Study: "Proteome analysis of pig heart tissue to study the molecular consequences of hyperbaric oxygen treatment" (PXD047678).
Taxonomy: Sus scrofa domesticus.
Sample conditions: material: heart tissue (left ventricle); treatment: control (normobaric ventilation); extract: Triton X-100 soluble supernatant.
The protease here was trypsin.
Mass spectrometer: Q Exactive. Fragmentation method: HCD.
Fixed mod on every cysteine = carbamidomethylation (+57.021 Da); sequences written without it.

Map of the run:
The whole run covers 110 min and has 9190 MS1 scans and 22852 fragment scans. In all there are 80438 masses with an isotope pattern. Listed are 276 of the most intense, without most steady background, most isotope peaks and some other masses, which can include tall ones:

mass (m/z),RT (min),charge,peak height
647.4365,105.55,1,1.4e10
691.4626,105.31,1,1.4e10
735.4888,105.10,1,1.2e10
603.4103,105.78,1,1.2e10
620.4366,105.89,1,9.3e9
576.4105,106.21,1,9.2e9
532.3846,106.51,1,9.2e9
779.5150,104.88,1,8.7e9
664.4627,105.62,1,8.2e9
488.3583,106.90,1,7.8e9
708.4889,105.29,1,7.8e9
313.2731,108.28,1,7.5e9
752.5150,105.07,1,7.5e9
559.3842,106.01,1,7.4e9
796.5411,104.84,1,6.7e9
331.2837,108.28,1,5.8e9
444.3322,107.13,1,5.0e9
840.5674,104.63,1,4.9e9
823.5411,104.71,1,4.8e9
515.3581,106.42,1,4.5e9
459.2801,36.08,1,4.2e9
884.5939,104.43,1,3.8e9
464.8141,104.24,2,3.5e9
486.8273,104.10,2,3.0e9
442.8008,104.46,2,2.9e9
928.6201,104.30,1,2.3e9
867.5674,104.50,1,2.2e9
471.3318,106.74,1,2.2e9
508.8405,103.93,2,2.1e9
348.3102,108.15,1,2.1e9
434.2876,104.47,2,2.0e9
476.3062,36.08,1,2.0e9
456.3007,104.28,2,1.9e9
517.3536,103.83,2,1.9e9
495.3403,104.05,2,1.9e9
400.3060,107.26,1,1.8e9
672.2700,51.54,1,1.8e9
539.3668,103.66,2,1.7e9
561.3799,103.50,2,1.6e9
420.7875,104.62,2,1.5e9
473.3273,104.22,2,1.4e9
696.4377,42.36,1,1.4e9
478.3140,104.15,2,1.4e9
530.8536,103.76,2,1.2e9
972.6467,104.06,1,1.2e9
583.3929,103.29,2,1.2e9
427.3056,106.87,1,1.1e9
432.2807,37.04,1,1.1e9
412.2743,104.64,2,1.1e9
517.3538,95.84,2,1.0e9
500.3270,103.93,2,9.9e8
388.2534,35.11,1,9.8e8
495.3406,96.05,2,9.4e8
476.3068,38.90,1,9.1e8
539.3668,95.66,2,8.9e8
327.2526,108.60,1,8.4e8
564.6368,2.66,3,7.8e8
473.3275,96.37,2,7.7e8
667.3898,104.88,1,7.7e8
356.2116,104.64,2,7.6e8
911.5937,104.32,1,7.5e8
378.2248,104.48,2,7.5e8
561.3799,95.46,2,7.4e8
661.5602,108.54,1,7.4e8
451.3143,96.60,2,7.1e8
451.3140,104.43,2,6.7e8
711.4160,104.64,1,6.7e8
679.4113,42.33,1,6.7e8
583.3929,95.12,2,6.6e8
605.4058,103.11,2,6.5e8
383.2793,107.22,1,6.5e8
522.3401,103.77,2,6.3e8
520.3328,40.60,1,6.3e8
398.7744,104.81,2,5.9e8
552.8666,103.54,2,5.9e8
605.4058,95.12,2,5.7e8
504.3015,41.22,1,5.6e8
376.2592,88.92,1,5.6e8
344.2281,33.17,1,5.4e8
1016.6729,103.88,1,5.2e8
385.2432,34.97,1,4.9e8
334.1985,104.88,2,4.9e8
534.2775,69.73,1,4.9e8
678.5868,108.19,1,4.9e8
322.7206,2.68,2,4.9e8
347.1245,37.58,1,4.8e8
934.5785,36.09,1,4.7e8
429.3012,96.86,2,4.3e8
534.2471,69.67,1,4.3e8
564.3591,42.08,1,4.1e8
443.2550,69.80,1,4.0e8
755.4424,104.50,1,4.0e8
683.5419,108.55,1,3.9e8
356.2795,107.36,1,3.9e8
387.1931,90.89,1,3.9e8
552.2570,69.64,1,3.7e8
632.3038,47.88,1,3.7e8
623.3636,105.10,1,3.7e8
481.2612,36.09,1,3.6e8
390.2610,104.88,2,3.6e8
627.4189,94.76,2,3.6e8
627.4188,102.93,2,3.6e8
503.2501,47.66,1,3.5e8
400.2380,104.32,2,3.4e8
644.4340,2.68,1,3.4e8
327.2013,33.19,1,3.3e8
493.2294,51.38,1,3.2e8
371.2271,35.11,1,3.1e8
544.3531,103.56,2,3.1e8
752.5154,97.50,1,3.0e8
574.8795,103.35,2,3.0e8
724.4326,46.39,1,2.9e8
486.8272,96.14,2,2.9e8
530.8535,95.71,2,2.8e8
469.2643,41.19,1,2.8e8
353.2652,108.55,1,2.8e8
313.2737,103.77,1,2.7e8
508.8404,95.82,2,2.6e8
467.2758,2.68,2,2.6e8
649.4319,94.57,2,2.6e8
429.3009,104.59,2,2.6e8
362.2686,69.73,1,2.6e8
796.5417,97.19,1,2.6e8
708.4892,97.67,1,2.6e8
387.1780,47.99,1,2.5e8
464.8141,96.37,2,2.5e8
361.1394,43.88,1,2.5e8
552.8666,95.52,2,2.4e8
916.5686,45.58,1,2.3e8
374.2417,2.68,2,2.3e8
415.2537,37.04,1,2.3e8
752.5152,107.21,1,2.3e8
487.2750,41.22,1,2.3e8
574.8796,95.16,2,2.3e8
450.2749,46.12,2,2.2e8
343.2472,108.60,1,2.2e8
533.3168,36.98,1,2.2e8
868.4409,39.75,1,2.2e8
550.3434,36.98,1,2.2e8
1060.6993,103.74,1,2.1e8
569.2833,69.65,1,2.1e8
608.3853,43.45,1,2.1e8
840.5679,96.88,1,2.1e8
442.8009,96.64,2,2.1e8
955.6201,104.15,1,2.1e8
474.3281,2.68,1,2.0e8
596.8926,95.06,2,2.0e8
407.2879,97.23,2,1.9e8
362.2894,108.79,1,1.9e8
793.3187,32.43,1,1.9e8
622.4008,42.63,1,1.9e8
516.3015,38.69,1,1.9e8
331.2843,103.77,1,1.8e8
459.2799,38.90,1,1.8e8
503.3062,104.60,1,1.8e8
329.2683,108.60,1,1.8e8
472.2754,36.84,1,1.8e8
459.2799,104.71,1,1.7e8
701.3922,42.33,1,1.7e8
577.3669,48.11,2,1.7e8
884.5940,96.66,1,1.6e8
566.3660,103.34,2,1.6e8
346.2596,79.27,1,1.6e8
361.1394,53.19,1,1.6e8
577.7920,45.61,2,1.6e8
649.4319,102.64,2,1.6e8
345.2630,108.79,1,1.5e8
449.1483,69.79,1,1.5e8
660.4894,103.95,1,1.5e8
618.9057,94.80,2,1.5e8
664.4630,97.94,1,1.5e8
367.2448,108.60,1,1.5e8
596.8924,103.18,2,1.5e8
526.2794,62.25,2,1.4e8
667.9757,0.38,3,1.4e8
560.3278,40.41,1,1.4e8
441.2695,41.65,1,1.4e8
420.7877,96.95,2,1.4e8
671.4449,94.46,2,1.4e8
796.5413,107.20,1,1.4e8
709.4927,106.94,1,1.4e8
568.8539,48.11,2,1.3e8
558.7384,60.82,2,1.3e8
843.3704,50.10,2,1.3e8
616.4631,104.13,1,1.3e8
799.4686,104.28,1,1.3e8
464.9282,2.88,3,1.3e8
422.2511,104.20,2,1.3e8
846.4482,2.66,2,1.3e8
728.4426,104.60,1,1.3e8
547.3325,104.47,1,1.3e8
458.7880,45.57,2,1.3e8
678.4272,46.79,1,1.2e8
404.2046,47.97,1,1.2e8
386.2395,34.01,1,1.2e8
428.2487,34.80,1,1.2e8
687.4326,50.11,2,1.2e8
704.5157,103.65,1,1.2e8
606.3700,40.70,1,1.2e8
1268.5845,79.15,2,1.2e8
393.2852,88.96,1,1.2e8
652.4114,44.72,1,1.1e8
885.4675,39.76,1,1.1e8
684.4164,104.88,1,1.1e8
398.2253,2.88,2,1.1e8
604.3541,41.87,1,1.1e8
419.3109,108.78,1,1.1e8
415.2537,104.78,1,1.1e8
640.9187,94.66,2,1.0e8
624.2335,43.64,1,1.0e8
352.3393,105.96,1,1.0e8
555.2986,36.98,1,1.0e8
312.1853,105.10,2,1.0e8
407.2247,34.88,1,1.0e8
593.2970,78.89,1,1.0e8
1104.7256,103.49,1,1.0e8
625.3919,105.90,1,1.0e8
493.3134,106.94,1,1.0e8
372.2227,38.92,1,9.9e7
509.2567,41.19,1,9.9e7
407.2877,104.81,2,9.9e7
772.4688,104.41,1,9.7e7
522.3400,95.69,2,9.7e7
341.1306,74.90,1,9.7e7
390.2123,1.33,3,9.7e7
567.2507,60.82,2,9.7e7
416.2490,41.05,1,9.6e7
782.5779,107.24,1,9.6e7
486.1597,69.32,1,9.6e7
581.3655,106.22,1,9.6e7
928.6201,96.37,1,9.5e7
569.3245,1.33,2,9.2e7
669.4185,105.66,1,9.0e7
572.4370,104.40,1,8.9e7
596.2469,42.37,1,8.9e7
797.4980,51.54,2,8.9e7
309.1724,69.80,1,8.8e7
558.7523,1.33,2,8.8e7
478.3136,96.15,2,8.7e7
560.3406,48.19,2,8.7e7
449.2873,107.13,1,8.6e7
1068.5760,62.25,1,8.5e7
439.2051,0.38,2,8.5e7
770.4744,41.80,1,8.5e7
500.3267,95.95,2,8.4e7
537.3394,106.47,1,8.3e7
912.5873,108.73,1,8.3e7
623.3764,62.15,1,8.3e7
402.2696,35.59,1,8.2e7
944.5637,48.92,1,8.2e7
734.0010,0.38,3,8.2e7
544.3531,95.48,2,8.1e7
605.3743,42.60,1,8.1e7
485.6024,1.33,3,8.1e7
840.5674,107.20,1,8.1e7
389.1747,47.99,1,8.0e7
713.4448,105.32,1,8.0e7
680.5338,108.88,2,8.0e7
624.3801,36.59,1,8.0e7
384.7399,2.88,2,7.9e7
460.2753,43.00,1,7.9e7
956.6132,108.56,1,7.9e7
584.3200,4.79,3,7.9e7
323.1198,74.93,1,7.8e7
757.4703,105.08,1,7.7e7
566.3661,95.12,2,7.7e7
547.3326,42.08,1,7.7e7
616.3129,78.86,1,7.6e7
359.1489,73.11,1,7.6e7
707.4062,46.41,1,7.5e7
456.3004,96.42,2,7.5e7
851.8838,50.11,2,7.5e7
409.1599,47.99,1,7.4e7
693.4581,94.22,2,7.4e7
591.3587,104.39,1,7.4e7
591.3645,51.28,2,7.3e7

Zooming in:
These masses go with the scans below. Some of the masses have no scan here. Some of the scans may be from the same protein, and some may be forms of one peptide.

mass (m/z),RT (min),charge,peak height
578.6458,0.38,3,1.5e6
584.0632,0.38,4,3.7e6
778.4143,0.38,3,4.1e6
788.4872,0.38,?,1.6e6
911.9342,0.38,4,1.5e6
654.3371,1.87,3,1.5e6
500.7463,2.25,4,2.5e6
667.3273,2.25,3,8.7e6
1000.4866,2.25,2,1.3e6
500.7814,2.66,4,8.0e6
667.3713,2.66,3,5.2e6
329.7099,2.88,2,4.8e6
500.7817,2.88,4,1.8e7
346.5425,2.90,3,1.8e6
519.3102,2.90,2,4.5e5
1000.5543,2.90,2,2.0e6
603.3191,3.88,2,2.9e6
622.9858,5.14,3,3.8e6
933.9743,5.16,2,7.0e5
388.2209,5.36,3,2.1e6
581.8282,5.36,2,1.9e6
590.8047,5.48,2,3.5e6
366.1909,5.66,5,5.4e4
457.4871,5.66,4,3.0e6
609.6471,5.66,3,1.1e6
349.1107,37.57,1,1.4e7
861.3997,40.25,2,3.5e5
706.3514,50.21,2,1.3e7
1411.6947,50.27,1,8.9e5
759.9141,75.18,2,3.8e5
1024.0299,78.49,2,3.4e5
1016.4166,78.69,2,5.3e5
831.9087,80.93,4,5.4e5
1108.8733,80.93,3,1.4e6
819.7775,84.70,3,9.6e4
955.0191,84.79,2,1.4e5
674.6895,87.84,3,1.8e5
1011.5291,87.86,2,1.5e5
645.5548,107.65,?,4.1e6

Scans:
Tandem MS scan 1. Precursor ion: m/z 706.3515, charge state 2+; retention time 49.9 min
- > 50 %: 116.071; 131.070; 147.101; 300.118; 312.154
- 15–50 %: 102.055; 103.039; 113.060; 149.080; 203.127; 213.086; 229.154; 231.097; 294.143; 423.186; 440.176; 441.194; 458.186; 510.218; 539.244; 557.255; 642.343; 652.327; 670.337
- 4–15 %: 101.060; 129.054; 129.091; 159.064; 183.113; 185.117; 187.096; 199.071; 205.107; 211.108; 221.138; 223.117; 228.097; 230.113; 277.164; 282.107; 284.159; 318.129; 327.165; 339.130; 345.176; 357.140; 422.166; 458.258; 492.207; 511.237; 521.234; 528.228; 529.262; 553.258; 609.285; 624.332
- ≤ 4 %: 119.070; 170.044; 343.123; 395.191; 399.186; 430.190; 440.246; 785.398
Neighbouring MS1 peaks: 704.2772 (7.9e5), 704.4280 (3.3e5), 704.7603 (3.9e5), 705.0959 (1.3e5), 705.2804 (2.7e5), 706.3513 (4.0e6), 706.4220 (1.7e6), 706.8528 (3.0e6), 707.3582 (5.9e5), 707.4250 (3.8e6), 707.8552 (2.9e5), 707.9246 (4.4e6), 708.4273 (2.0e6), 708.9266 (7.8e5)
Match: [Gln->pyro-Glu]-QVTESVPDSGTVLP (high, 99%)
Protein: Protein CutA (CUTA, A0A8D0JKC2)
Labelled peaks:
  102.055 immonium E
  116.071 y1
  183.113 a2
  211.108 b2
  229.154 y2
  282.107 PDS-H2O internal
  284.159 a3
  294.143 b3-H2O
  300.118 PDS internal
  312.154 b3
  318.129 TES internal
  345.176 SGTV internal
  357.140 PDSG internal
  399.186 SVPD internal
  423.186 b4-H2O
  441.194 b4
  458.186 PDSGT internal
  510.218 b5-H2O
  528.228 b5
  557.255 PDSGTV internal
  609.285 b6-H2O
  670.337 y7-H2O
  785.398 y8

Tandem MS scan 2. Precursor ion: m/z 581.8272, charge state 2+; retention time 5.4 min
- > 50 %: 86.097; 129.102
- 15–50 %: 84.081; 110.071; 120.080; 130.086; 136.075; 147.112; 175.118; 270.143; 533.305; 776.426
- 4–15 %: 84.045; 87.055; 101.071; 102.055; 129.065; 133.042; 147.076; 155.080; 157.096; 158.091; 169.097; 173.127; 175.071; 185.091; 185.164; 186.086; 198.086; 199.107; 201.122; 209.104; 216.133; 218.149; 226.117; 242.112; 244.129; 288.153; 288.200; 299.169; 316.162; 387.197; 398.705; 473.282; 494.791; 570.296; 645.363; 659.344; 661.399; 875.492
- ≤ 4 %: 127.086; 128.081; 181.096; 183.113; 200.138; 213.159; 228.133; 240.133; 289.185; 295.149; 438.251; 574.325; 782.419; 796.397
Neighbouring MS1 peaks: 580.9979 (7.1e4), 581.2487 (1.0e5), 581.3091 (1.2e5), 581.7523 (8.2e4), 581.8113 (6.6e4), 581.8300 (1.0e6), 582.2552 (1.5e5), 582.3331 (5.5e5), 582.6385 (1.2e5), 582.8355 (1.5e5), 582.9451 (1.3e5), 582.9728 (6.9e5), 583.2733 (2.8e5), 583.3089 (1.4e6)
Match: SSLVDKPFAAK (high, 99%)
Protein: Four and a half LIM domains 2 (A0A8D0RCU1)
Labelled peaks:
  84.081 immonium K-NH3
  86.097 immonium L/I
  120.080 immonium F
  129.102 y1-H2O
  130.086 y1-NH3
  147.076 a2
  147.112 y1
  175.071 b2
  185.164 LV-CO internal
  200.138 y2-H2O
  201.122 y2-NH3
  213.159 LV internal
  216.133 DK-CO internal
  218.149 y2
  244.129 DK internal
  270.143 b3-H2O
  288.153 b3
  289.185 y3
  316.162 PFA internal
  387.197 PFAA internal
  438.251 y8^2+
  494.791 y9^2+
  533.305 y5
  661.399 y6
  776.426 y7
  875.492 y8

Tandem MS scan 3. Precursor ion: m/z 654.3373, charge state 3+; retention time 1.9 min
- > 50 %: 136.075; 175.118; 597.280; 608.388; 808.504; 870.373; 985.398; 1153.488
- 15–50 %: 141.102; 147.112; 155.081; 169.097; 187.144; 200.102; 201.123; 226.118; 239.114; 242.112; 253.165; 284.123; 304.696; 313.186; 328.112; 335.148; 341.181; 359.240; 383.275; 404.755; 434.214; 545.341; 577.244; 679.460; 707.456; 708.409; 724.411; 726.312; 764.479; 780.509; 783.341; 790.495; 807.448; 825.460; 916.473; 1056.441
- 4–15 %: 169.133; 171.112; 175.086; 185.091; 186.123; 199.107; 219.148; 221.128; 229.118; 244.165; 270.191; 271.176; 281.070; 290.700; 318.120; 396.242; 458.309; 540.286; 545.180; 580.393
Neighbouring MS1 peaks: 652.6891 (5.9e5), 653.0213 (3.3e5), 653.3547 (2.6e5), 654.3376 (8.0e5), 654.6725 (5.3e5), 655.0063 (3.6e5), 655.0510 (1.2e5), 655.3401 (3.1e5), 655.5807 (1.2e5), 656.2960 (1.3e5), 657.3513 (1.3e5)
Match: LRLPQVTPADSGEYVCR (high, 99%)
Protein: Basement membrane-specific heparan sulfate proteoglycan core protein (A0A481BCW8)
Labelled peaks:
  136.075 immonium Y
  141.102 PA-CO internal
  169.097 PA internal
  171.112 TP-CO internal
  175.118 y1
  199.107 TP internal
  201.123 VT internal
  226.118 PQ internal
  253.165 b2-NH3
  270.191 b2
  284.123 PAD internal
  304.696 b5^2+
  318.120 y2-NH3
  335.148 y2
  383.275 b3
  396.242 b7-NH3^2+
  404.755 b7^2+
  434.214 y3
  577.244 y10^2+
  580.393 a5
  597.280 y4
  608.388 b5
  679.460 a6
  707.456 b6
  726.312 y5
  780.509 a7
  783.341 y6
  790.495 b7-H2O
  808.504 b7
  870.373 y7
  985.398 y8
  1056.441 y9
  1153.488 y10

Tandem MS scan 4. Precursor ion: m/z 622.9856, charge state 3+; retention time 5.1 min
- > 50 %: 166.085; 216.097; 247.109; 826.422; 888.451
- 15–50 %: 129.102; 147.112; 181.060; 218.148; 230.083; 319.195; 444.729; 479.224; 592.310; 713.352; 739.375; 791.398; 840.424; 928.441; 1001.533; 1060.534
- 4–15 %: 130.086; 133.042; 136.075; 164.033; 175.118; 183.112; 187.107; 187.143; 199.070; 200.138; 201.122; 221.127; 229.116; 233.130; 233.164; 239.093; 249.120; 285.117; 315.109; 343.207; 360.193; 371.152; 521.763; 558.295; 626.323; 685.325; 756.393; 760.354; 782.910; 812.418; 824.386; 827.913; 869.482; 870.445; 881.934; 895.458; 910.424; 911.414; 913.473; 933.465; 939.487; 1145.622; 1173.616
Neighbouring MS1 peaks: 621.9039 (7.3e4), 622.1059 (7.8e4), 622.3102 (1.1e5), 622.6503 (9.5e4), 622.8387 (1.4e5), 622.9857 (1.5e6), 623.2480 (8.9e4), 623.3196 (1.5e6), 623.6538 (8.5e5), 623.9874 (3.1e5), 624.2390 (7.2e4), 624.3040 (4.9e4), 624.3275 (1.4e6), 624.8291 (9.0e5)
Match: SQSVRPGTDVTFICTAK (high, 99%)
Protein: Basement membrane-specific heparan sulfate proteoglycan core protein (A0A481BCW8)
Labelled peaks:
  129.102 y1-H2O
  130.086 y1-NH3
  133.042 immonium C(cam)
  147.112 y1
  199.070 b2-NH3
  200.138 y2-H2O
  201.122 y2-NH3
  216.097 b2
  218.148 y2
  285.117 b3-H2O
  319.195 y3
  343.207 SVR internal
  371.152 PGTD internal
  479.224 y4
  558.295 b5
  592.310 y5
  739.375 y6
  782.910 y14^2+
  826.422 y15^2+
  840.424 y7
  881.934 y16-NH3^2+
  910.424 b9-H2O
  911.414 b9-NH3
  928.441 b9
  939.487 y8

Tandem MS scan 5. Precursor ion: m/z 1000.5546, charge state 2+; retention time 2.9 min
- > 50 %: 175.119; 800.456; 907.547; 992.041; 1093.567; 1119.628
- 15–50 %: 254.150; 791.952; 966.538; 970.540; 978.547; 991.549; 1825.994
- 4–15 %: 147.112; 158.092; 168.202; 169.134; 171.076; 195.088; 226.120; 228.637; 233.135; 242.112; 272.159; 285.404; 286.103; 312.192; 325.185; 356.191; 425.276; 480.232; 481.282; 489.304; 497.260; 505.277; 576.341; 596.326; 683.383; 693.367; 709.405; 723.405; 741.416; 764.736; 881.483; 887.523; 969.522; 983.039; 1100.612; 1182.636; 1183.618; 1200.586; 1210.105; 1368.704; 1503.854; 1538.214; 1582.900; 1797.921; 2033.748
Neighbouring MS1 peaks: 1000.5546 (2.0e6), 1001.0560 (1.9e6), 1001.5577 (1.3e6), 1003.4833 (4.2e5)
Match: GTLEPVQRPDVVLVGAGHR (high, 99%)
Protein: Basement membrane-specific heparan sulfate proteoglycan core protein (A0A481BCW8)
Labelled peaks:
  158.092 y1-NH3
  175.119 y1
  195.088 GH internal
  254.150 b3-H2O
  272.159 b3
  325.185 PVQ internal
  480.232 y5-NH3
  497.260 y5
  596.326 y6
  693.367 PVQRPD internal
  709.405 y7
  791.952 y15-NH3^2+
  800.456 y15^2+
  881.483 b8
  907.547 y9
  978.547 b9
  991.549 p-H2O^2+
  992.041 p-NH3^2+
  1093.567 b10
  1119.628 y11
  1503.854 b14
  1825.994 b18

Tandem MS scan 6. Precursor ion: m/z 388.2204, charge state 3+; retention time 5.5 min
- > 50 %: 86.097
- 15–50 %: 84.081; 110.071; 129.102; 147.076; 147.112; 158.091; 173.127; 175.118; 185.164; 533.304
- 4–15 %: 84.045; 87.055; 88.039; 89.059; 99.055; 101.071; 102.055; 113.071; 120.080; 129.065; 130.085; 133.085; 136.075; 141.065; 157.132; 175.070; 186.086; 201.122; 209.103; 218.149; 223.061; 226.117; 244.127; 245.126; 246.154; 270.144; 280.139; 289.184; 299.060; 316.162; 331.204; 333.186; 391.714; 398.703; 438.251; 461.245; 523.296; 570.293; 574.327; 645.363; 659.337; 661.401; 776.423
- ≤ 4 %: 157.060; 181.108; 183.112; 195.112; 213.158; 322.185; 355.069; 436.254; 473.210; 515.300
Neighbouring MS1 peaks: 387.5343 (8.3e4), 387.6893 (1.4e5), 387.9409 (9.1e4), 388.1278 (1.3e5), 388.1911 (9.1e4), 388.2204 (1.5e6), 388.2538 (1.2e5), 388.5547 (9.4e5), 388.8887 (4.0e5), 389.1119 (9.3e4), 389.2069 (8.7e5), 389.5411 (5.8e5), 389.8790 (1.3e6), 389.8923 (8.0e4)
Same neutral mass as scan 2, at another charge and at about the same time. The peaks in common include scan 2's b2, y1, y2, y3, y5, y6, y7 and y8^2+.
Match: SSLVDKPFAAK (high, 99%)
Protein: Four and a half LIM domains 2 (A0A8D0RCU1)
Labelled peaks:
  84.081 immonium K-NH3
  86.097 immonium L/I
  88.039 immonium D
  120.080 immonium F
  129.102 y1-H2O
  130.085 y1-NH3
  147.076 a2
  147.112 y1
  157.060 b2-H2O
  175.070 b2
  201.122 y2-NH3
  218.149 y2
  270.144 b3-H2O
  289.184 y3
  316.162 PFA internal
  331.204 y6^2+
  436.254 y4
  438.251 y8^2+
  533.304 y5
  661.401 y6
  776.423 y7

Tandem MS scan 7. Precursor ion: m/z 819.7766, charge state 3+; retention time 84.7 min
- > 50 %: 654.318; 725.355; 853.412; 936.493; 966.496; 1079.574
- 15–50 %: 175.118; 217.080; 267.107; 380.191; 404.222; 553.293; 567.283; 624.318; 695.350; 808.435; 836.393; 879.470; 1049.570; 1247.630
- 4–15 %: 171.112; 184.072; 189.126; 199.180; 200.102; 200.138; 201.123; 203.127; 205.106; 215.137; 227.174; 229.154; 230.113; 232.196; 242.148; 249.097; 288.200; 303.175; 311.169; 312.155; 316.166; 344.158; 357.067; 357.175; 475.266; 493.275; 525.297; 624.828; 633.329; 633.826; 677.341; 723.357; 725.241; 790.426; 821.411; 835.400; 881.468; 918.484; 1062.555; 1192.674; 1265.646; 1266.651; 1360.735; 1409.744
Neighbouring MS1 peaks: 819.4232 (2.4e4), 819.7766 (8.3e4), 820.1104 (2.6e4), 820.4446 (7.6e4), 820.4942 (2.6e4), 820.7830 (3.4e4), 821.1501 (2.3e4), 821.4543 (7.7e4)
Match: EHLLMALAGIDTLLIQASYTQR (high, 99%)
Protein: Basement membrane-specific heparan sulfate proteoglycan core protein (A0A481BCW8)
Labelled peaks:
  171.112 GI internal
  175.118 y1
  199.180 LL-CO internal
  200.102 QA internal
  215.137 TL internal
  217.080 DT internal
  227.174 LL internal
  230.113 TQ internal
  242.148 IQ internal
  249.097 b2-H2O
  267.107 b2
  303.175 y2
  316.166 LMA internal
  357.175 AGID internal
  380.191 b3
  404.222 y3
  475.266 b4-H2O
  493.275 b4
  525.297 b10^2+
  567.283 y4
  624.318 b5
  633.329 b12^2+
  654.318 y5
  677.341 b6-H2O
  695.350 b6
  725.355 y6
  790.426 b7-H2O
  808.435 b7
  835.400 y7-H2O
  836.393 y7-NH3
  853.412 y7
  879.470 b8
  918.484 b9-H2O
  936.493 b9
  966.496 y8
  1049.570 b10
  1062.555 y9-NH3
  1079.574 y9
  1192.674 y10
  1247.630 b12-H2O
  1265.646 b12
  1266.651 b12 isotope
  1360.735 b13-H2O

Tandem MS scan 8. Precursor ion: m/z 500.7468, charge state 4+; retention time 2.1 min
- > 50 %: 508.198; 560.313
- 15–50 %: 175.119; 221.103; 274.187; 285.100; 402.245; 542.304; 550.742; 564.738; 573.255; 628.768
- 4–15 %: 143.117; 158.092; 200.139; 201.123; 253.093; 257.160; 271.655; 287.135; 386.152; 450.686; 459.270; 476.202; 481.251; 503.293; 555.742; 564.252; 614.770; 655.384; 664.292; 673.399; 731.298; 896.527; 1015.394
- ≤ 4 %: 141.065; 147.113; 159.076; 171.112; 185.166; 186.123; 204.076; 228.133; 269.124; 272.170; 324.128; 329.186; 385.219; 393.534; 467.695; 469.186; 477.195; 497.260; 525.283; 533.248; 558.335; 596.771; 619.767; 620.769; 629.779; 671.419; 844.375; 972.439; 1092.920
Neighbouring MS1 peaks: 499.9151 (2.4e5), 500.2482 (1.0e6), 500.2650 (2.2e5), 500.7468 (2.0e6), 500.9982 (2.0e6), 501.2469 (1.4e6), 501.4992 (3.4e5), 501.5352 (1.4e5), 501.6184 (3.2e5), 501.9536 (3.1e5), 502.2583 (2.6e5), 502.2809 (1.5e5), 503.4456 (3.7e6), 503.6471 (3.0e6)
Match: M[Oxidation]HTTFEHDIQALGTQVR (high, 98%)
Protein: Spectrin beta chain (A0A480YNX2)
Labelled peaks:
  141.065 GT-H2O internal
  143.117 LG-CO internal
  158.092 y1-NH3
  159.076 GT internal
  171.112 LG internal
  175.119 y1
  200.139 QV-CO internal
  221.103 b2-CH4SO
  228.133 QV internal
  253.093 HD internal
  257.160 y2-NH3
  269.124 GTQ-H2O internal
  271.655 y5-H2O^2+
  274.187 y2
  285.100 b2
  287.135 GTQ internal
  385.219 y3-NH3
  386.152 b3
  402.245 y3
  450.686 b7^2+
  469.186 b4-H2O
  503.293 y4
  508.198 b8^2+
  542.304 y5-H2O
  555.742 b9-H2O^2+
  560.313 y5
  564.738 b9^2+
  619.767 b10-H2O^2+
  628.768 b10^2+
  655.384 y6-H2O
  664.292 b11^2+
  673.399 y6
  1015.394 b8

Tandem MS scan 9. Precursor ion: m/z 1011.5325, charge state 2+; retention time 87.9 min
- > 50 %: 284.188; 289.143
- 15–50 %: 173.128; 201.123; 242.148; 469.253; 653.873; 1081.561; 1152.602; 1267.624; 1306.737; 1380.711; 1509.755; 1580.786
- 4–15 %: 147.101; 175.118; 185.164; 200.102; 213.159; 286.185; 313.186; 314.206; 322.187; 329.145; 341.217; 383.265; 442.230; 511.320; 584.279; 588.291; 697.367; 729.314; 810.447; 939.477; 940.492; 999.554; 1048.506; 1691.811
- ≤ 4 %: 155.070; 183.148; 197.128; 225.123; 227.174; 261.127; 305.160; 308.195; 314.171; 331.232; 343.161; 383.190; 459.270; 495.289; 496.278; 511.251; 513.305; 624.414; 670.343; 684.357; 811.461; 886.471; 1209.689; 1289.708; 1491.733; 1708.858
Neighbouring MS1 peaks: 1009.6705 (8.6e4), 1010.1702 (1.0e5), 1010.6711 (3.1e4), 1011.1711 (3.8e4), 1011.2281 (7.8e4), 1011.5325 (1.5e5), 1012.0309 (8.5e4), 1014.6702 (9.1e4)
Match: TVIQAEIDAAAELIDFFR (high, 99%)
Protein: Multifunctional fusion protein (A0A8D0W9Q0)
Labelled peaks:
  173.128 a2
  175.118 y1
  185.164 VI-CO internal
  200.102 QA internal
  201.123 b2
  213.159 VI internal
  227.174 LI internal
  242.148 IQ internal
  305.160 y2-NH3
  313.186 IQA internal
  314.171 AEI internal
  314.206 b3
  322.187 y2
  329.145 QAE internal
  341.217 VIQ internal
  343.161 AAAE internal
  442.230 IQAE internal
  469.253 y3
  495.289 b5-H2O
  496.278 b5-NH3
  513.305 b5
  584.279 y4
  697.367 y5
  810.447 y6
  1081.561 y9
  1152.602 y10
  1267.624 y11
  1380.711 y12
  1491.733 y13-H2O
  1509.755 y13
  1580.786 y14
  1691.811 y15-NH3
  1708.858 y15

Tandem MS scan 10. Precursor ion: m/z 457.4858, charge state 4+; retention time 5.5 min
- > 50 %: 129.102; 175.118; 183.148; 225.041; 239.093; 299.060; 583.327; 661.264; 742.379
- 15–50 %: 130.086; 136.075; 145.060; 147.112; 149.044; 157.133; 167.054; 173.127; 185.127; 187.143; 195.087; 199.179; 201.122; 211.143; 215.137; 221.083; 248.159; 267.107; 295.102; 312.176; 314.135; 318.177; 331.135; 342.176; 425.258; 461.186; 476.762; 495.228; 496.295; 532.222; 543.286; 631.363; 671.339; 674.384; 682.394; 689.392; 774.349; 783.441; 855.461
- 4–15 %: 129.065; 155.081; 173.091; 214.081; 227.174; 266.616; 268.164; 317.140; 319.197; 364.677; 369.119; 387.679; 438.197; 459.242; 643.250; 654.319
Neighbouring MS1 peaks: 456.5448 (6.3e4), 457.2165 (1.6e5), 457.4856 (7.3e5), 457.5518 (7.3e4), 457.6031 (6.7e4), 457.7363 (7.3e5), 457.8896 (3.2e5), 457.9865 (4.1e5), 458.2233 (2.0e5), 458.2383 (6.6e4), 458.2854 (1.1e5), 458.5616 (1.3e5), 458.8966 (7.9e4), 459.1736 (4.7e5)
Match: GHHEAELTPLAQSHATK (high, 99%)
Protein: Myoglobin (MB, P02189)
Labelled peaks:
  129.102 y1-H2O
  130.086 y1-NH3
  147.112 y1
  195.087 b2
  248.159 y2
  266.616 b5^2+
  314.135 b3-H2O
  318.177 y9^3+
  319.197 y3
  331.135 b6^2+
  387.679 b7^2+
  438.197 b8^2+
  461.186 b4
  476.762 y9^2+
  532.222 b5
  543.286 y5
  643.250 b6-H2O
  654.319 y6-NH3
  661.264 b6
  671.339 y6
  742.379 y7
  774.349 b7
  855.461 y8

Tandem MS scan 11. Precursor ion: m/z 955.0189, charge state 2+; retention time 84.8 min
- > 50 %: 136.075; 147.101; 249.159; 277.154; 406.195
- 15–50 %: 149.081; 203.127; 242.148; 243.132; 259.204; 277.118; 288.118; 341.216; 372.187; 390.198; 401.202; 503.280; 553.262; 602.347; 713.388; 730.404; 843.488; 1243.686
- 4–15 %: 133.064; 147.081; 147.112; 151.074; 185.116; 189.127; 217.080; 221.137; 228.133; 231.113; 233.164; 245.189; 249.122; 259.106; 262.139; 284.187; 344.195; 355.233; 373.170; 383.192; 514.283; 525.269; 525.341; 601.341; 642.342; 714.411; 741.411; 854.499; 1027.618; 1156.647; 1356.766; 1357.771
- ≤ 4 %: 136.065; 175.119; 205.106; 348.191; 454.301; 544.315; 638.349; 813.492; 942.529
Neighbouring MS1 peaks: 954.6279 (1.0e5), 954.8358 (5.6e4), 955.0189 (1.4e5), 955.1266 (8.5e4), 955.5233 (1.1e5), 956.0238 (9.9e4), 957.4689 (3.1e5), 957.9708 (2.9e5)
Match: YLEFISEAIIQVLQS[Formyl]K (fairly high, 90%)
Protein: Myoglobin (MB, P02189)
Labelled peaks:
  136.075 immonium Y
  147.112 y1
  217.080 SE internal
  228.133 QV internal
  242.148 IQ internal
  243.132 LE internal
  249.122 EF-CO internal
  249.159 a2
  259.106 EF-H2O internal
  262.139 y2
  277.118 EF internal
  277.154 b2
  288.118 SEA internal
  341.216 IQV internal
  348.191 FIS internal
  355.233 IIQ internal
  372.187 y3-H2O
  373.170 y3-NH3
  390.198 y3
  401.202 ISEA internal
  406.195 b3
  454.301 IIQV internal
  503.280 y4
  525.269 a4
  553.262 b4
  602.347 y5
  713.388 y6-NH3
  730.404 y6
  843.488 y7
  1027.618 y9
  1156.647 y10
  1243.686 y11
  1356.766 y12
  1357.771 y12 isotope

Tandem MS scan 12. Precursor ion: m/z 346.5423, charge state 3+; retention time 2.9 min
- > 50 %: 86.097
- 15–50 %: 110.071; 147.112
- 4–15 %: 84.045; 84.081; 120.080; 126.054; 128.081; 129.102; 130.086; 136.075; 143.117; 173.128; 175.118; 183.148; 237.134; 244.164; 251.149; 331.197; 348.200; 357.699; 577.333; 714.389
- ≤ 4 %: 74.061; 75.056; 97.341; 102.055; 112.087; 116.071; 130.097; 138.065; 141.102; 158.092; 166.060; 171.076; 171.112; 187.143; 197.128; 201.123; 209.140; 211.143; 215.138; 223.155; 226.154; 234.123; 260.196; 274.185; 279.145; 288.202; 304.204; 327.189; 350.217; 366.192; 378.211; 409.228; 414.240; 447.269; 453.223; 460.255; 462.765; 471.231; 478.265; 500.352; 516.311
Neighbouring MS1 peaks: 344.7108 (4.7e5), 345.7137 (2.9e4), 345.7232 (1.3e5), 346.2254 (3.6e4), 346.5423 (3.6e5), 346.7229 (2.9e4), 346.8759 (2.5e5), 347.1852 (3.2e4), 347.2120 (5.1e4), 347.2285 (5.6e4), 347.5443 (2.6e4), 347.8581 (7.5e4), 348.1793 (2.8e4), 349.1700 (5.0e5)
Match: IPLHVFSPK (high, 99%)
Protein: PDZ and LIM domain 5 (PDLIM5, A0A4X1UEM1)
Labelled peaks:
  74.061 y1^2+
  84.081 immonium K-NH3
  86.097 immonium L/I
  110.071 immonium H
  120.080 immonium F
  129.102 y1-H2O
  130.086 y1-NH3
  147.112 y1
  183.148 a2
  209.140 HV-CO internal
  211.143 b2
  223.155 LH-CO internal
  226.154 y2-H2O
  237.134 HV internal
  244.164 y2
  251.149 LH internal
  331.197 y3
  348.200 PLH internal
  350.217 LHV internal
  357.699 y6^2+
  414.240 y7^2+
  447.269 PLHV internal
  460.255 y4-H2O
  462.765 y8^2+
  471.231 HVFS internal
  478.265 y4
  577.333 y5
  714.389 y6

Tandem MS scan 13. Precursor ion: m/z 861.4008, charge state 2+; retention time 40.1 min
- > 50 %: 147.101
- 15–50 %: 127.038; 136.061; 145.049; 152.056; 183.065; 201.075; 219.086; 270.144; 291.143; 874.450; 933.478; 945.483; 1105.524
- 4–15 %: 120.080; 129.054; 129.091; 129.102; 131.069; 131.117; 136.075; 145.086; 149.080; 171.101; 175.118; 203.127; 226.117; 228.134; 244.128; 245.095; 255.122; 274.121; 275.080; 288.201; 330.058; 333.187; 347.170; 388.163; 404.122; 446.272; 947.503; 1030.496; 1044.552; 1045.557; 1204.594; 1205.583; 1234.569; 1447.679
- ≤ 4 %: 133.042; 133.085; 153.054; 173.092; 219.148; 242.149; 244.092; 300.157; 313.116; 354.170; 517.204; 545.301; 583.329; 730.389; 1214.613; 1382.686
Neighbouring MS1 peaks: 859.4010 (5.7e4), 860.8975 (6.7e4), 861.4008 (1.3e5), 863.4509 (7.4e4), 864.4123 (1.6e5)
Match: LCNECVAGSFHLSAR as its M+1 isotope (high, 99%)
Protein: Basement membrane-specific heparan sulfate proteoglycan core protein (A0A481BCW8)
Labelled peaks:
  120.080 immonium F
  133.042 immonium C(cam)
  175.118 y1
  274.121 b2
  333.187 y3
  388.163 b3
  446.272 y4
  517.204 b4
  583.329 y5
  730.389 y6
  874.450 y8
  945.483 y9
  1044.552 y10
  1045.557 y10 isotope
  1204.594 y11
  1447.679 y13

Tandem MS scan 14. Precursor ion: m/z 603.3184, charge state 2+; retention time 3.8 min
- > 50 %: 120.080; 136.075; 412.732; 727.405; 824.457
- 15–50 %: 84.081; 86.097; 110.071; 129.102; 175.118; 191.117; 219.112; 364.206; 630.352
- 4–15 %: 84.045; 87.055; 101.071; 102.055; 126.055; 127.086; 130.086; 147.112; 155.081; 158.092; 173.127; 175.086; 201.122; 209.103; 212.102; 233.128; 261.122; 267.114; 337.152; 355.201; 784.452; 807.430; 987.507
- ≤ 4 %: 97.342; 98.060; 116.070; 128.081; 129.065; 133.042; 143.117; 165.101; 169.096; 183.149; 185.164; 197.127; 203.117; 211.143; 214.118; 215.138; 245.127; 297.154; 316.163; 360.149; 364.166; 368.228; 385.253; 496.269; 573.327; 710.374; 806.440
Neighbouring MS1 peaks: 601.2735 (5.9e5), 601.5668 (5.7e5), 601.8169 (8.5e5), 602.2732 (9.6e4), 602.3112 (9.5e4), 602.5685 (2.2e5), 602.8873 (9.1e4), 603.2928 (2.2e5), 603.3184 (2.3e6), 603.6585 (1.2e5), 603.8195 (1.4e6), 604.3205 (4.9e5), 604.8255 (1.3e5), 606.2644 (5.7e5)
Match: FAYPPGSTPIR (high, 99%)
Protein: Basement membrane-specific heparan sulfate proteoglycan core protein (A0A481BCW8)
Labelled peaks:
  86.097 immonium L/I
  120.080 immonium F
  127.086 PG-CO internal
  136.075 immonium Y
  155.081 PG internal
  158.092 y1-NH3
  175.118 y1
  183.149 PI-CO internal
  191.117 a2
  211.143 PI internal
  219.112 b2
  233.128 YP-CO internal
  261.122 YP internal
  355.201 y7-H2O^2+
  364.166 b3-H2O
  364.206 y7^2+
  368.228 y3-NH3
  385.253 y3
  412.732 y8^2+
  573.327 y5
  630.352 y6
  710.374 y7-NH3
  727.405 y7
  806.440 y8-H2O
  807.430 y8-NH3
  824.457 y8

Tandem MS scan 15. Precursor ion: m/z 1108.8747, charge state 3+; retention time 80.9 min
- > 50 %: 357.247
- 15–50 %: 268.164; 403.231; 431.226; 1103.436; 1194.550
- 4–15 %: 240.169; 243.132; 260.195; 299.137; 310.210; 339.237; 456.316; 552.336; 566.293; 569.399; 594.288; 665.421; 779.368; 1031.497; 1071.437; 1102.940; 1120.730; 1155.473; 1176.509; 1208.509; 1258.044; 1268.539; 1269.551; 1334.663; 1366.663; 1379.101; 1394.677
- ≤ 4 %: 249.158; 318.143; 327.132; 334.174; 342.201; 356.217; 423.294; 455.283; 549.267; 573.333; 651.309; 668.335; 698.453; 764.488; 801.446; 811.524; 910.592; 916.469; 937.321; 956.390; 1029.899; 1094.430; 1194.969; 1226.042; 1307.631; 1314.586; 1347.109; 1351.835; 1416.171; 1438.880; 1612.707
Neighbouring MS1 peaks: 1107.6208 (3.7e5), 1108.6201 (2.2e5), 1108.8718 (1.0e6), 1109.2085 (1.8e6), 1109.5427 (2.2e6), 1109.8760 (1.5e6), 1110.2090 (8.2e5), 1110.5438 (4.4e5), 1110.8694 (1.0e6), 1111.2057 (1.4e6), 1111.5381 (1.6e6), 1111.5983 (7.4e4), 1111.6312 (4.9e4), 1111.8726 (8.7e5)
Match: PGLYYGQCSEICGSNHSFM[Oxidation]PIVLELVPLK (high, 99%)
Protein: Cytochrome c oxidase subunit 2 (MT-CO2, P50667)
Labelled peaks:
  240.169 a3
  243.132 EI internal
  260.195 y2
  268.164 b3
  299.137 YY-CO internal
  310.210 PIV internal
  327.132 YY internal
  334.174 GLY internal
  339.237 y3-H2O
  342.201 VLE internal
  356.217 LEL internal
  357.247 y3
  403.231 a4
  423.294 PIVL internal
  431.226 b4
  455.283 IVLE internal
  456.316 y4
  552.336 PIVLE internal
  566.293 a5
  569.399 y5
  594.288 b5
  651.309 b6
  665.421 PIVLEL internal
  779.368 b7
  811.524 y7
  910.592 y8
  1094.430 b19-NH3^2+
  1102.940 b19^2+
  1103.436 b19^2+ isotope
  1120.730 y10
  1155.473 b10

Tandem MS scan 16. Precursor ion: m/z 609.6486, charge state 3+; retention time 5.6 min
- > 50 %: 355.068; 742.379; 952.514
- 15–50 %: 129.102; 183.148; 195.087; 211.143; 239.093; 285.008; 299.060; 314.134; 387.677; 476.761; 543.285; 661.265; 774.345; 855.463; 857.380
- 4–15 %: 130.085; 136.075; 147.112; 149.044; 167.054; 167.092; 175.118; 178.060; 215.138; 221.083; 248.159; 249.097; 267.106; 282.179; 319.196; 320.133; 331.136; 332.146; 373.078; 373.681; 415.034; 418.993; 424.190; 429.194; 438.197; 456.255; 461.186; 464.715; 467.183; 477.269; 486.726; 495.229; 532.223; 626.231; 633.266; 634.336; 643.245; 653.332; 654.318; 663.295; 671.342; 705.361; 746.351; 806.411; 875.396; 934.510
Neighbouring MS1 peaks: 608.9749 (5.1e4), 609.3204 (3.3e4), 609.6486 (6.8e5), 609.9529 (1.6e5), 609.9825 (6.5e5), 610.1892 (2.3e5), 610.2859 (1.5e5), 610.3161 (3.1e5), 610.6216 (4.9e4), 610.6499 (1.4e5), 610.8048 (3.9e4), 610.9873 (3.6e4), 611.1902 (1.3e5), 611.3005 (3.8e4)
Same neutral mass as scan 10, in a different charge state and at about the same time. Recurring here: that scan's y1, y2, y3, y5, y6, y7, y8 and y9^2+.
Match: GHHEAELTPLAQSHATK (fairly high, 90%)
Protein: Myoglobin (MB, P02189)
Labelled peaks:
  129.102 y1-H2O
  130.085 y1-NH3
  147.112 y1
  167.092 a2
  183.148 PL-CO internal
  195.087 b2
  211.143 PL internal
  215.138 LT internal
  248.159 y2
  249.097 HE-H2O internal
  267.106 HE internal
  282.179 PLA internal
  314.134 b3-H2O
  319.196 y3
  331.136 b6^2+
  332.146 b3
  387.677 b7^2+
  424.190 AQSH internal
  429.194 b8-H2O^2+
  438.197 b8^2+
  456.255 y4
  461.186 b4
  467.183 HEAE internal
  476.761 y9^2+
  486.726 b9^2+
  532.223 b5
  543.285 y5
  633.266 a6
  653.332 y6-H2O
  654.318 y6-NH3
  661.265 b6
  671.342 y6
  742.379 y7
  746.351 b14-NH3^2+
  774.345 b7
  855.463 y8
  857.380 b8-H2O
  875.396 b8
  934.510 y9-H2O
  952.514 y9

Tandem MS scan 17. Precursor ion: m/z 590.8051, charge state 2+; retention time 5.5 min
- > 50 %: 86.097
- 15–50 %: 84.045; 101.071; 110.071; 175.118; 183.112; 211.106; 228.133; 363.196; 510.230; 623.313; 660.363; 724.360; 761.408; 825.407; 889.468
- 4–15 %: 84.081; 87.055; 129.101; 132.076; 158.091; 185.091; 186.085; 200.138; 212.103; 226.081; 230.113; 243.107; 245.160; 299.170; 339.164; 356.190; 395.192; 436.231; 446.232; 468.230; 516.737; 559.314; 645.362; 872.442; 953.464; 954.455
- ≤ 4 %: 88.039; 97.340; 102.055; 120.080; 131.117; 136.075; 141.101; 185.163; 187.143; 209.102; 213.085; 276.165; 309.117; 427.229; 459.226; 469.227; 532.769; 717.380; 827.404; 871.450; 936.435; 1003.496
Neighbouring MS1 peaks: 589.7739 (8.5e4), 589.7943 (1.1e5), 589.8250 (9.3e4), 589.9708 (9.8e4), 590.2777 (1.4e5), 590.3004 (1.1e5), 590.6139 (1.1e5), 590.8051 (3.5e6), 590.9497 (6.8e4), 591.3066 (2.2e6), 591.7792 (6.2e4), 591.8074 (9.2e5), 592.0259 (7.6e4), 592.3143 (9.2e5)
Match: LNQTTLM[Oxidation]STR (high, 99%)
Protein: Cytochrome c oxidase subunit 2 (MT-CO2, P50667)
Labelled peaks:
  84.045 immonium Q-NH3
  86.097 immonium L/I
  87.055 immonium N
  101.071 immonium Q
  158.091 y1-NH3
  175.118 y1
  200.138 a2
  211.106 b2-NH3
  212.103 QT-H2O internal
  228.133 b2
  230.113 QT internal
  243.107 NQ internal
  276.165 y2
  339.164 b3-NH3
  356.190 b3
  363.196 y3
  446.232 y4-CH4SO
  468.230 y8-H2O^2+
  510.230 y4
  559.314 y5-CH4SO
  623.313 y5
  660.363 y6-CH4SO
  724.360 y6
  761.408 y7-CH4SO
  825.407 y7
  889.468 y8-CH4SO
  936.435 y8-NH3
  953.464 y8

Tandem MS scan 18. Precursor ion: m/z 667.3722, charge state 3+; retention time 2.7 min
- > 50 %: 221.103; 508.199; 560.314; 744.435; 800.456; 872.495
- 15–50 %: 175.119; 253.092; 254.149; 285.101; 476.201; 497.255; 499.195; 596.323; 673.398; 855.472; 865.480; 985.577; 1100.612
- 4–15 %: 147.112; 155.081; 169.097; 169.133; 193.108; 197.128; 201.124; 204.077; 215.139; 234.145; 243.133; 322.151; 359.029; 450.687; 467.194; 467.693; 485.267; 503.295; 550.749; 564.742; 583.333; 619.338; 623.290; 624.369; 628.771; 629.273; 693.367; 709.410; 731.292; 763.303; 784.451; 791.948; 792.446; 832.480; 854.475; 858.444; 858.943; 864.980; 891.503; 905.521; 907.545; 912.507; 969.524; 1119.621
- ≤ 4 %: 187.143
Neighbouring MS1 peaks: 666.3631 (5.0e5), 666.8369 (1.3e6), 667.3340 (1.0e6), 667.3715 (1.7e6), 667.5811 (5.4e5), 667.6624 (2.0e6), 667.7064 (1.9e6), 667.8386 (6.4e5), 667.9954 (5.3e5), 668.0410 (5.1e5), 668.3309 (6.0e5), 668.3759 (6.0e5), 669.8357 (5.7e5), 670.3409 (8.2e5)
Same neutral mass as scan 5, at another charge and at about the same time. The peaks in common include scan 5's y1, y5, y6, y7, y9, y11 and y15^2+.
Match: GTLEPVQRPDVVLVGAGHR (fairly high, 90%)
Protein: Basement membrane-specific heparan sulfate proteoglycan core protein (A0A481BCW8)
Labelled peaks:
  175.119 y1
  254.149 b3-H2O
  497.255 y5
  560.314 y11^2+
  596.323 y6
  693.367 PVQRPD internal
  709.410 y7
  791.948 y15-NH3^2+
  792.446 y15-NH3^2+ isotope
  800.456 y15^2+
  864.980 y16^2+
  865.480 y16^2+ isotope
  907.545 y9
  912.507 y17-H2O^2+
  1119.621 y11
Apparently also in the isolation window: M[Oxidation]HTTFEHDIQALGTQVR (3+, m/z 667.33): b2 285.101, y4 503.295, y6 673.398, y7 744.435, b6 763.303, y8 872.495, y9 985.577

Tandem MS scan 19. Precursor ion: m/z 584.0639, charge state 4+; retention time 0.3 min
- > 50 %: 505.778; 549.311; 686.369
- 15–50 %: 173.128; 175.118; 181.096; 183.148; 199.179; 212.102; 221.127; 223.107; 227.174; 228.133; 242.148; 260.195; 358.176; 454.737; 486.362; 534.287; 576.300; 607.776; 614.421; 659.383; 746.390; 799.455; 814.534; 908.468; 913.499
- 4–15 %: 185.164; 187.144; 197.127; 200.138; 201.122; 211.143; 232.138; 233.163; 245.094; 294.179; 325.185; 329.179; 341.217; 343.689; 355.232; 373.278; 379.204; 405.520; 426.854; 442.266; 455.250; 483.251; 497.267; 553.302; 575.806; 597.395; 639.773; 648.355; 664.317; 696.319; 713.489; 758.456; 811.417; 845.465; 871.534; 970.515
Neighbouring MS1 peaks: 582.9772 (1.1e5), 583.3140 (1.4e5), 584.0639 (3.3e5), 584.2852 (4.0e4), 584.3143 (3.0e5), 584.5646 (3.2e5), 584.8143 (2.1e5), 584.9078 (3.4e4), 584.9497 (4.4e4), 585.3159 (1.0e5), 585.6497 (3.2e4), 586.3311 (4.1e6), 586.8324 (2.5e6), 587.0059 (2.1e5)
Match: M[Oxidation]PLATSTDHGHNLQTVQLLIK (high, 99%)
Protein: Spectrin beta chain (A0A480YNX2)
Labelled peaks:
  181.096 b2-CH4SO
  187.144 y3^2+
  245.094 b2
  260.195 y2
  294.179 b3-CH4SO
  358.176 b3
  373.278 y3
  426.854 b12^3+
  486.362 y4
  597.395 y5-NH3
  614.421 y5
  639.773 b12^2+
  696.319 b13^2+
  713.489 y6
  814.534 y7

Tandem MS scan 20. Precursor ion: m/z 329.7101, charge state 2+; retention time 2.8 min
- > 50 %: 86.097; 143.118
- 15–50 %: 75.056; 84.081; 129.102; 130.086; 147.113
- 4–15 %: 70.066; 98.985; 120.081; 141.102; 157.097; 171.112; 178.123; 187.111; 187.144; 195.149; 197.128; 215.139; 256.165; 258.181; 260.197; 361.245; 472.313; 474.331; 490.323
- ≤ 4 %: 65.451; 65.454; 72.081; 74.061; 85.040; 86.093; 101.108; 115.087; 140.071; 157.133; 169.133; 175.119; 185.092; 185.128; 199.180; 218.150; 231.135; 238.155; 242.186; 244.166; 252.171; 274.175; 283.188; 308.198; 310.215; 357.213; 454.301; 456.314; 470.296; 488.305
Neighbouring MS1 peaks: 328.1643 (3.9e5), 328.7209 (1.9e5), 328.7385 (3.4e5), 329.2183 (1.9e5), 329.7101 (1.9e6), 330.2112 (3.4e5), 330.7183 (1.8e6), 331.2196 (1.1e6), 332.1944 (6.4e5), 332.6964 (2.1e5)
Match: VSLLGGL (medium, 75%)
Protein: Cell cycle and apoptosis regulator protein 2 (A0A480SB47), if the peptide is right
Labelled peaks:
  72.081 immonium V
  86.097 immonium L/I
  171.112 y2-H2O
  187.111 b2
  470.296 b5
  472.313 y5

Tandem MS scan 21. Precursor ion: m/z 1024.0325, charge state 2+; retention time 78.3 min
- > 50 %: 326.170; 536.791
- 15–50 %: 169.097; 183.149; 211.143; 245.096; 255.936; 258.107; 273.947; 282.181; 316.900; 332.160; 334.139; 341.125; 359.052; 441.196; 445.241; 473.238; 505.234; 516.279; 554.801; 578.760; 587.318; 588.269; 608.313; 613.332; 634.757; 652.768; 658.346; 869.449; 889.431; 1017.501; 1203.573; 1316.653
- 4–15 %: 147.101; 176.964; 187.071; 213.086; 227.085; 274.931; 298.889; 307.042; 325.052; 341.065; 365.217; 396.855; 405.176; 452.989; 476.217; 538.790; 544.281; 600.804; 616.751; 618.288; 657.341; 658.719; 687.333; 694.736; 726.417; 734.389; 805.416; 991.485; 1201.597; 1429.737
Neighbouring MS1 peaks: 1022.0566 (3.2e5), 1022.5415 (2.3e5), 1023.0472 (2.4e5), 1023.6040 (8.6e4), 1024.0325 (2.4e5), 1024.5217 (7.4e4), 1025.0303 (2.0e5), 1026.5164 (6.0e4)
Match: TSTASGLLLWQGVEVGESGR (fairly high, 90%)
Protein: Basement membrane-specific heparan sulfate proteoglycan core protein (A0A481BCW8)
Labelled peaks:
  889.431 y9
  1017.501 y10
  1203.573 y11
  1316.653 y12
  1429.737 y13

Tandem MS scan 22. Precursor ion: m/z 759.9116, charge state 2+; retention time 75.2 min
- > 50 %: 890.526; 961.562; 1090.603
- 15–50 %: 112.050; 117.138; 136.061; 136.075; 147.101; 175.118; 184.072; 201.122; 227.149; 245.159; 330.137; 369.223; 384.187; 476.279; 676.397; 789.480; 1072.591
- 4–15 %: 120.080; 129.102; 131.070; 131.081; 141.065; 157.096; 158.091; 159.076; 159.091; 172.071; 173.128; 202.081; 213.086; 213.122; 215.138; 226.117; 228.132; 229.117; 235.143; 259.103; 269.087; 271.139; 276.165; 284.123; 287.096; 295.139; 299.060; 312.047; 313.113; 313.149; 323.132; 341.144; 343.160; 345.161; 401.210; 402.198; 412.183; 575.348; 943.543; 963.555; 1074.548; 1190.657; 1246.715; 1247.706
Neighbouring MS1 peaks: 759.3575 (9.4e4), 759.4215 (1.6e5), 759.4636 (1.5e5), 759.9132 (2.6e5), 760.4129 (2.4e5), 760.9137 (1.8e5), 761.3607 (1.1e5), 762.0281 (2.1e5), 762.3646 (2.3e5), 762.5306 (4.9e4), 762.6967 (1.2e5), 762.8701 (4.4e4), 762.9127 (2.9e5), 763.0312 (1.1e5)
Match: ASNGVEATITVTVTR (high, 99%)
Protein: Basement membrane-specific heparan sulfate proteoglycan core protein (A0A481BCW8)
Labelled peaks:
  129.102 GV-CO internal
  131.081 a2
  141.065 b2-H2O
  157.096 GV internal
  158.091 y1-NH3
  159.076 b2
  172.071 NG internal
  173.128 TV-CO internal
  175.118 y1
  184.072 SN-H2O internal
  201.122 TV internal
  202.081 SN internal
  215.138 TI internal
  229.117 VE internal
  259.103 SNG internal
  271.139 NGV internal
  276.165 y2
  313.113 b4-NH3
  330.137 b4
  412.183 b5-NH3
  476.279 y4
  575.348 y5
  676.397 y6
  789.480 y7
  890.526 y8
  943.543 y9-H2O
  961.562 y9
  1072.591 y10-H2O
  1090.603 y10

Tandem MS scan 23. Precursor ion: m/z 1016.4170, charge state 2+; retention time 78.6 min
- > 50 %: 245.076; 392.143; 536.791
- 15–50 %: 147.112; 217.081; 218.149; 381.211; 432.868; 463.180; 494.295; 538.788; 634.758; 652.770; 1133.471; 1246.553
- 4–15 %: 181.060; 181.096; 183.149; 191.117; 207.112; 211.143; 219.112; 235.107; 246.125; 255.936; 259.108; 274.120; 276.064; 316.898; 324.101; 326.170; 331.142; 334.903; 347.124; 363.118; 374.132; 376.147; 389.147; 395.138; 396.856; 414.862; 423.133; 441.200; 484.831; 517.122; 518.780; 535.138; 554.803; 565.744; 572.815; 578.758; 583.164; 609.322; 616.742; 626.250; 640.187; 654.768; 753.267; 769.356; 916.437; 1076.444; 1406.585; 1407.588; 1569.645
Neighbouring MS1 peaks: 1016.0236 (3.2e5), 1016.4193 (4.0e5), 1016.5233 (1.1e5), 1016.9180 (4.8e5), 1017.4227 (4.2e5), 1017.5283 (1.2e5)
Match: DEFAYCLGCFCDLYAK (high, 99%)
Protein: Four and a half LIM domains 2 (A0A8D0RCU1)
Labelled peaks:
  147.112 y1
  191.117 FA-CO internal
  207.112 AY-CO internal
  217.081 a2
  218.149 y2
  219.112 FA internal
  235.107 AY internal
  245.076 b2
  246.125 CL-CO internal
  274.120 CL internal
  276.064 CD internal
  324.101 YC internal
  331.142 CLG internal
  374.132 b3-H2O
  381.211 y3
  389.147 CDL internal
  392.143 b3
  395.138 AYC internal
  423.133 FCD internal
  463.180 b4
  494.295 y4
  583.164 CFCD internal
  609.322 y5
  626.250 b5
  769.356 y6
  1076.444 y8
  1133.471 y9
  1246.553 y10
  1406.585 y11
  1407.588 y11 isotope
  1569.645 y12

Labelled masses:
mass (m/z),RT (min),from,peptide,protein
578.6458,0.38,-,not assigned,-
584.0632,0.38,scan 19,M[Oxidation]PLATSTDHGHNLQTVQLLIK,Spectrin beta chain (A0A480YNX2)
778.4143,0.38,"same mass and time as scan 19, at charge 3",M[Oxidation]PLATSTDHGHNLQTVQLLIK,Spectrin beta chain (A0A480YNX2)
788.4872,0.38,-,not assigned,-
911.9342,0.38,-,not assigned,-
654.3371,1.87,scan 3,LRLPQVTPADSGEYVCR,Basement membrane-specific heparan sulfate proteoglycan core protein (A0A481BCW8)
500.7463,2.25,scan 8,M[Oxidation]HTTFEHDIQALGTQVR,Spectrin beta chain (A0A480YNX2)
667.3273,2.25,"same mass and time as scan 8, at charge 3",M[Oxidation]HTTFEHDIQALGTQVR,Spectrin beta chain (A0A480YNX2)
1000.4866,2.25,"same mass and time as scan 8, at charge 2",M[Oxidation]HTTFEHDIQALGTQVR,Spectrin beta chain (A0A480YNX2)
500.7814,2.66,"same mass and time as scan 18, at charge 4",GTLEPVQRPDVVLVGAGHR,Basement membrane-specific heparan sulfate proteoglycan core protein (A0A481BCW8)
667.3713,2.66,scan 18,GTLEPVQRPDVVLVGAGHR,Basement membrane-specific heparan sulfate proteoglycan core protein (A0A481BCW8)
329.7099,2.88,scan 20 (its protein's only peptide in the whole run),VSLLGGL (uncertain),"Cell cycle and apoptosis regulator protein 2 (A0A480SB47), if the peptide is right (rests on one peptide)"
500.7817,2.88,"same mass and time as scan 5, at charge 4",GTLEPVQRPDVVLVGAGHR,Basement membrane-specific heparan sulfate proteoglycan core protein (A0A481BCW8)
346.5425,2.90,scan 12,IPLHVFSPK,PDLIM5
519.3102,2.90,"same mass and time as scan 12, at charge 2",IPLHVFSPK,PDLIM5
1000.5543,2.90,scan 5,GTLEPVQRPDVVLVGAGHR,Basement membrane-specific heparan sulfate proteoglycan core protein (A0A481BCW8)
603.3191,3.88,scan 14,FAYPPGSTPIR,Basement membrane-specific heparan sulfate proteoglycan core protein (A0A481BCW8)
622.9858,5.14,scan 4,SQSVRPGTDVTFICTAK,Basement membrane-specific heparan sulfate proteoglycan core protein (A0A481BCW8)
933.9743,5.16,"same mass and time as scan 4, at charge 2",SQSVRPGTDVTFICTAK,Basement membrane-specific heparan sulfate proteoglycan core protein (A0A481BCW8)
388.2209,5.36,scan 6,SSLVDKPFAAK,Four and a half LIM domains 2 (A0A8D0RCU1)
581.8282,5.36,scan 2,SSLVDKPFAAK,Four and a half LIM domains 2 (A0A8D0RCU1)
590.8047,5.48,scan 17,LNQTTLM[Oxidation]STR,MT-CO2
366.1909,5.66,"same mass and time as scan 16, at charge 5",GHHEAELTPLAQSHATK,MB
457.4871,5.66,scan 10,GHHEAELTPLAQSHATK,MB
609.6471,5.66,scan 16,GHHEAELTPLAQSHATK,MB
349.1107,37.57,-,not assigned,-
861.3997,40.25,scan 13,LCNECVAGSFHLSAR as its M+1 isotope,Basement membrane-specific heparan sulfate proteoglycan core protein (A0A481BCW8)
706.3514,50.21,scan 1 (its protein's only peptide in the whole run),[Gln->pyro-Glu]-QVTESVPDSGTVLP,CUTA (rests on one peptide)
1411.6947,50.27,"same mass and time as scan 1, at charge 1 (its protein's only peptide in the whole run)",[Gln->pyro-Glu]-QVTESVPDSGTVLP,CUTA (rests on one peptide)
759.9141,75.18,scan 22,ASNGVEATITVTVTR,Basement membrane-specific heparan sulfate proteoglycan core protein (A0A481BCW8)
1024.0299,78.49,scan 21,TSTASGLLLWQGVEVGESGR,Basement membrane-specific heparan sulfate proteoglycan core protein (A0A481BCW8)
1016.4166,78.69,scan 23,DEFAYCLGCFCDLYAK,Four and a half LIM domains 2 (A0A8D0RCU1)
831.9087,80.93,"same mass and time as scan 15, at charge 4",PGLYYGQCSEICGSNHSFM[Oxidation]PIVLELVPLK,MT-CO2
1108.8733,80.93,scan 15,PGLYYGQCSEICGSNHSFM[Oxidation]PIVLELVPLK,MT-CO2
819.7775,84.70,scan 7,EHLLMALAGIDTLLIQASYTQR,Basement membrane-specific heparan sulfate proteoglycan core protein (A0A481BCW8)
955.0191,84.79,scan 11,YLEFISEAIIQVLQS[Formyl]K,MB
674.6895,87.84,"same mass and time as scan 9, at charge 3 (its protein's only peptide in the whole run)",TVIQAEIDAAAELIDFFR,Multifunctional fusion protein (A0A8D0W9Q0) (rests on one peptide)
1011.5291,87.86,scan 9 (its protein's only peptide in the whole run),TVIQAEIDAAAELIDFFR,Multifunctional fusion protein (A0A8D0W9Q0) (rests on one peptide)
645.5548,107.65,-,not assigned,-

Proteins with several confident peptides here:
- Scans 2, 6 and 23: 2 peptides of Four and a half LIM domains 2 (A0A8D0RCU1). These scans cover residues 127-137 and 258-273 of its 333 residues.
- Scans 3, 4, 5, 7, 13, 14, 18, 21 and 22: 8 peptides of Basement membrane-specific heparan sulfate proteoglycan core protein (A0A481BCW8). These scans cover residues 628-646, 905-919, 1078-1099, 1784-1800, 2327-2341, 2347-2357, 2501-2517 and 4248-4267 of its 4403 residues.
- Scans 8 and 19: 2 peptides of Spectrin beta chain (A0A480YNX2). These scans cover residues 1514-1534 and 1854-1870 of its 2373 residues.
- Scans 10, 11 and 16: 2 peptides of Myoglobin (MB, P02189). These scans cover residues 81-97 and 104-119 of its 154 residues.
- Scans 15 and 17: 2 peptides of Cytochrome c oxidase subunit 2 (MT-CO2, P50667). These scans cover residues 179-217 of its 228 residues.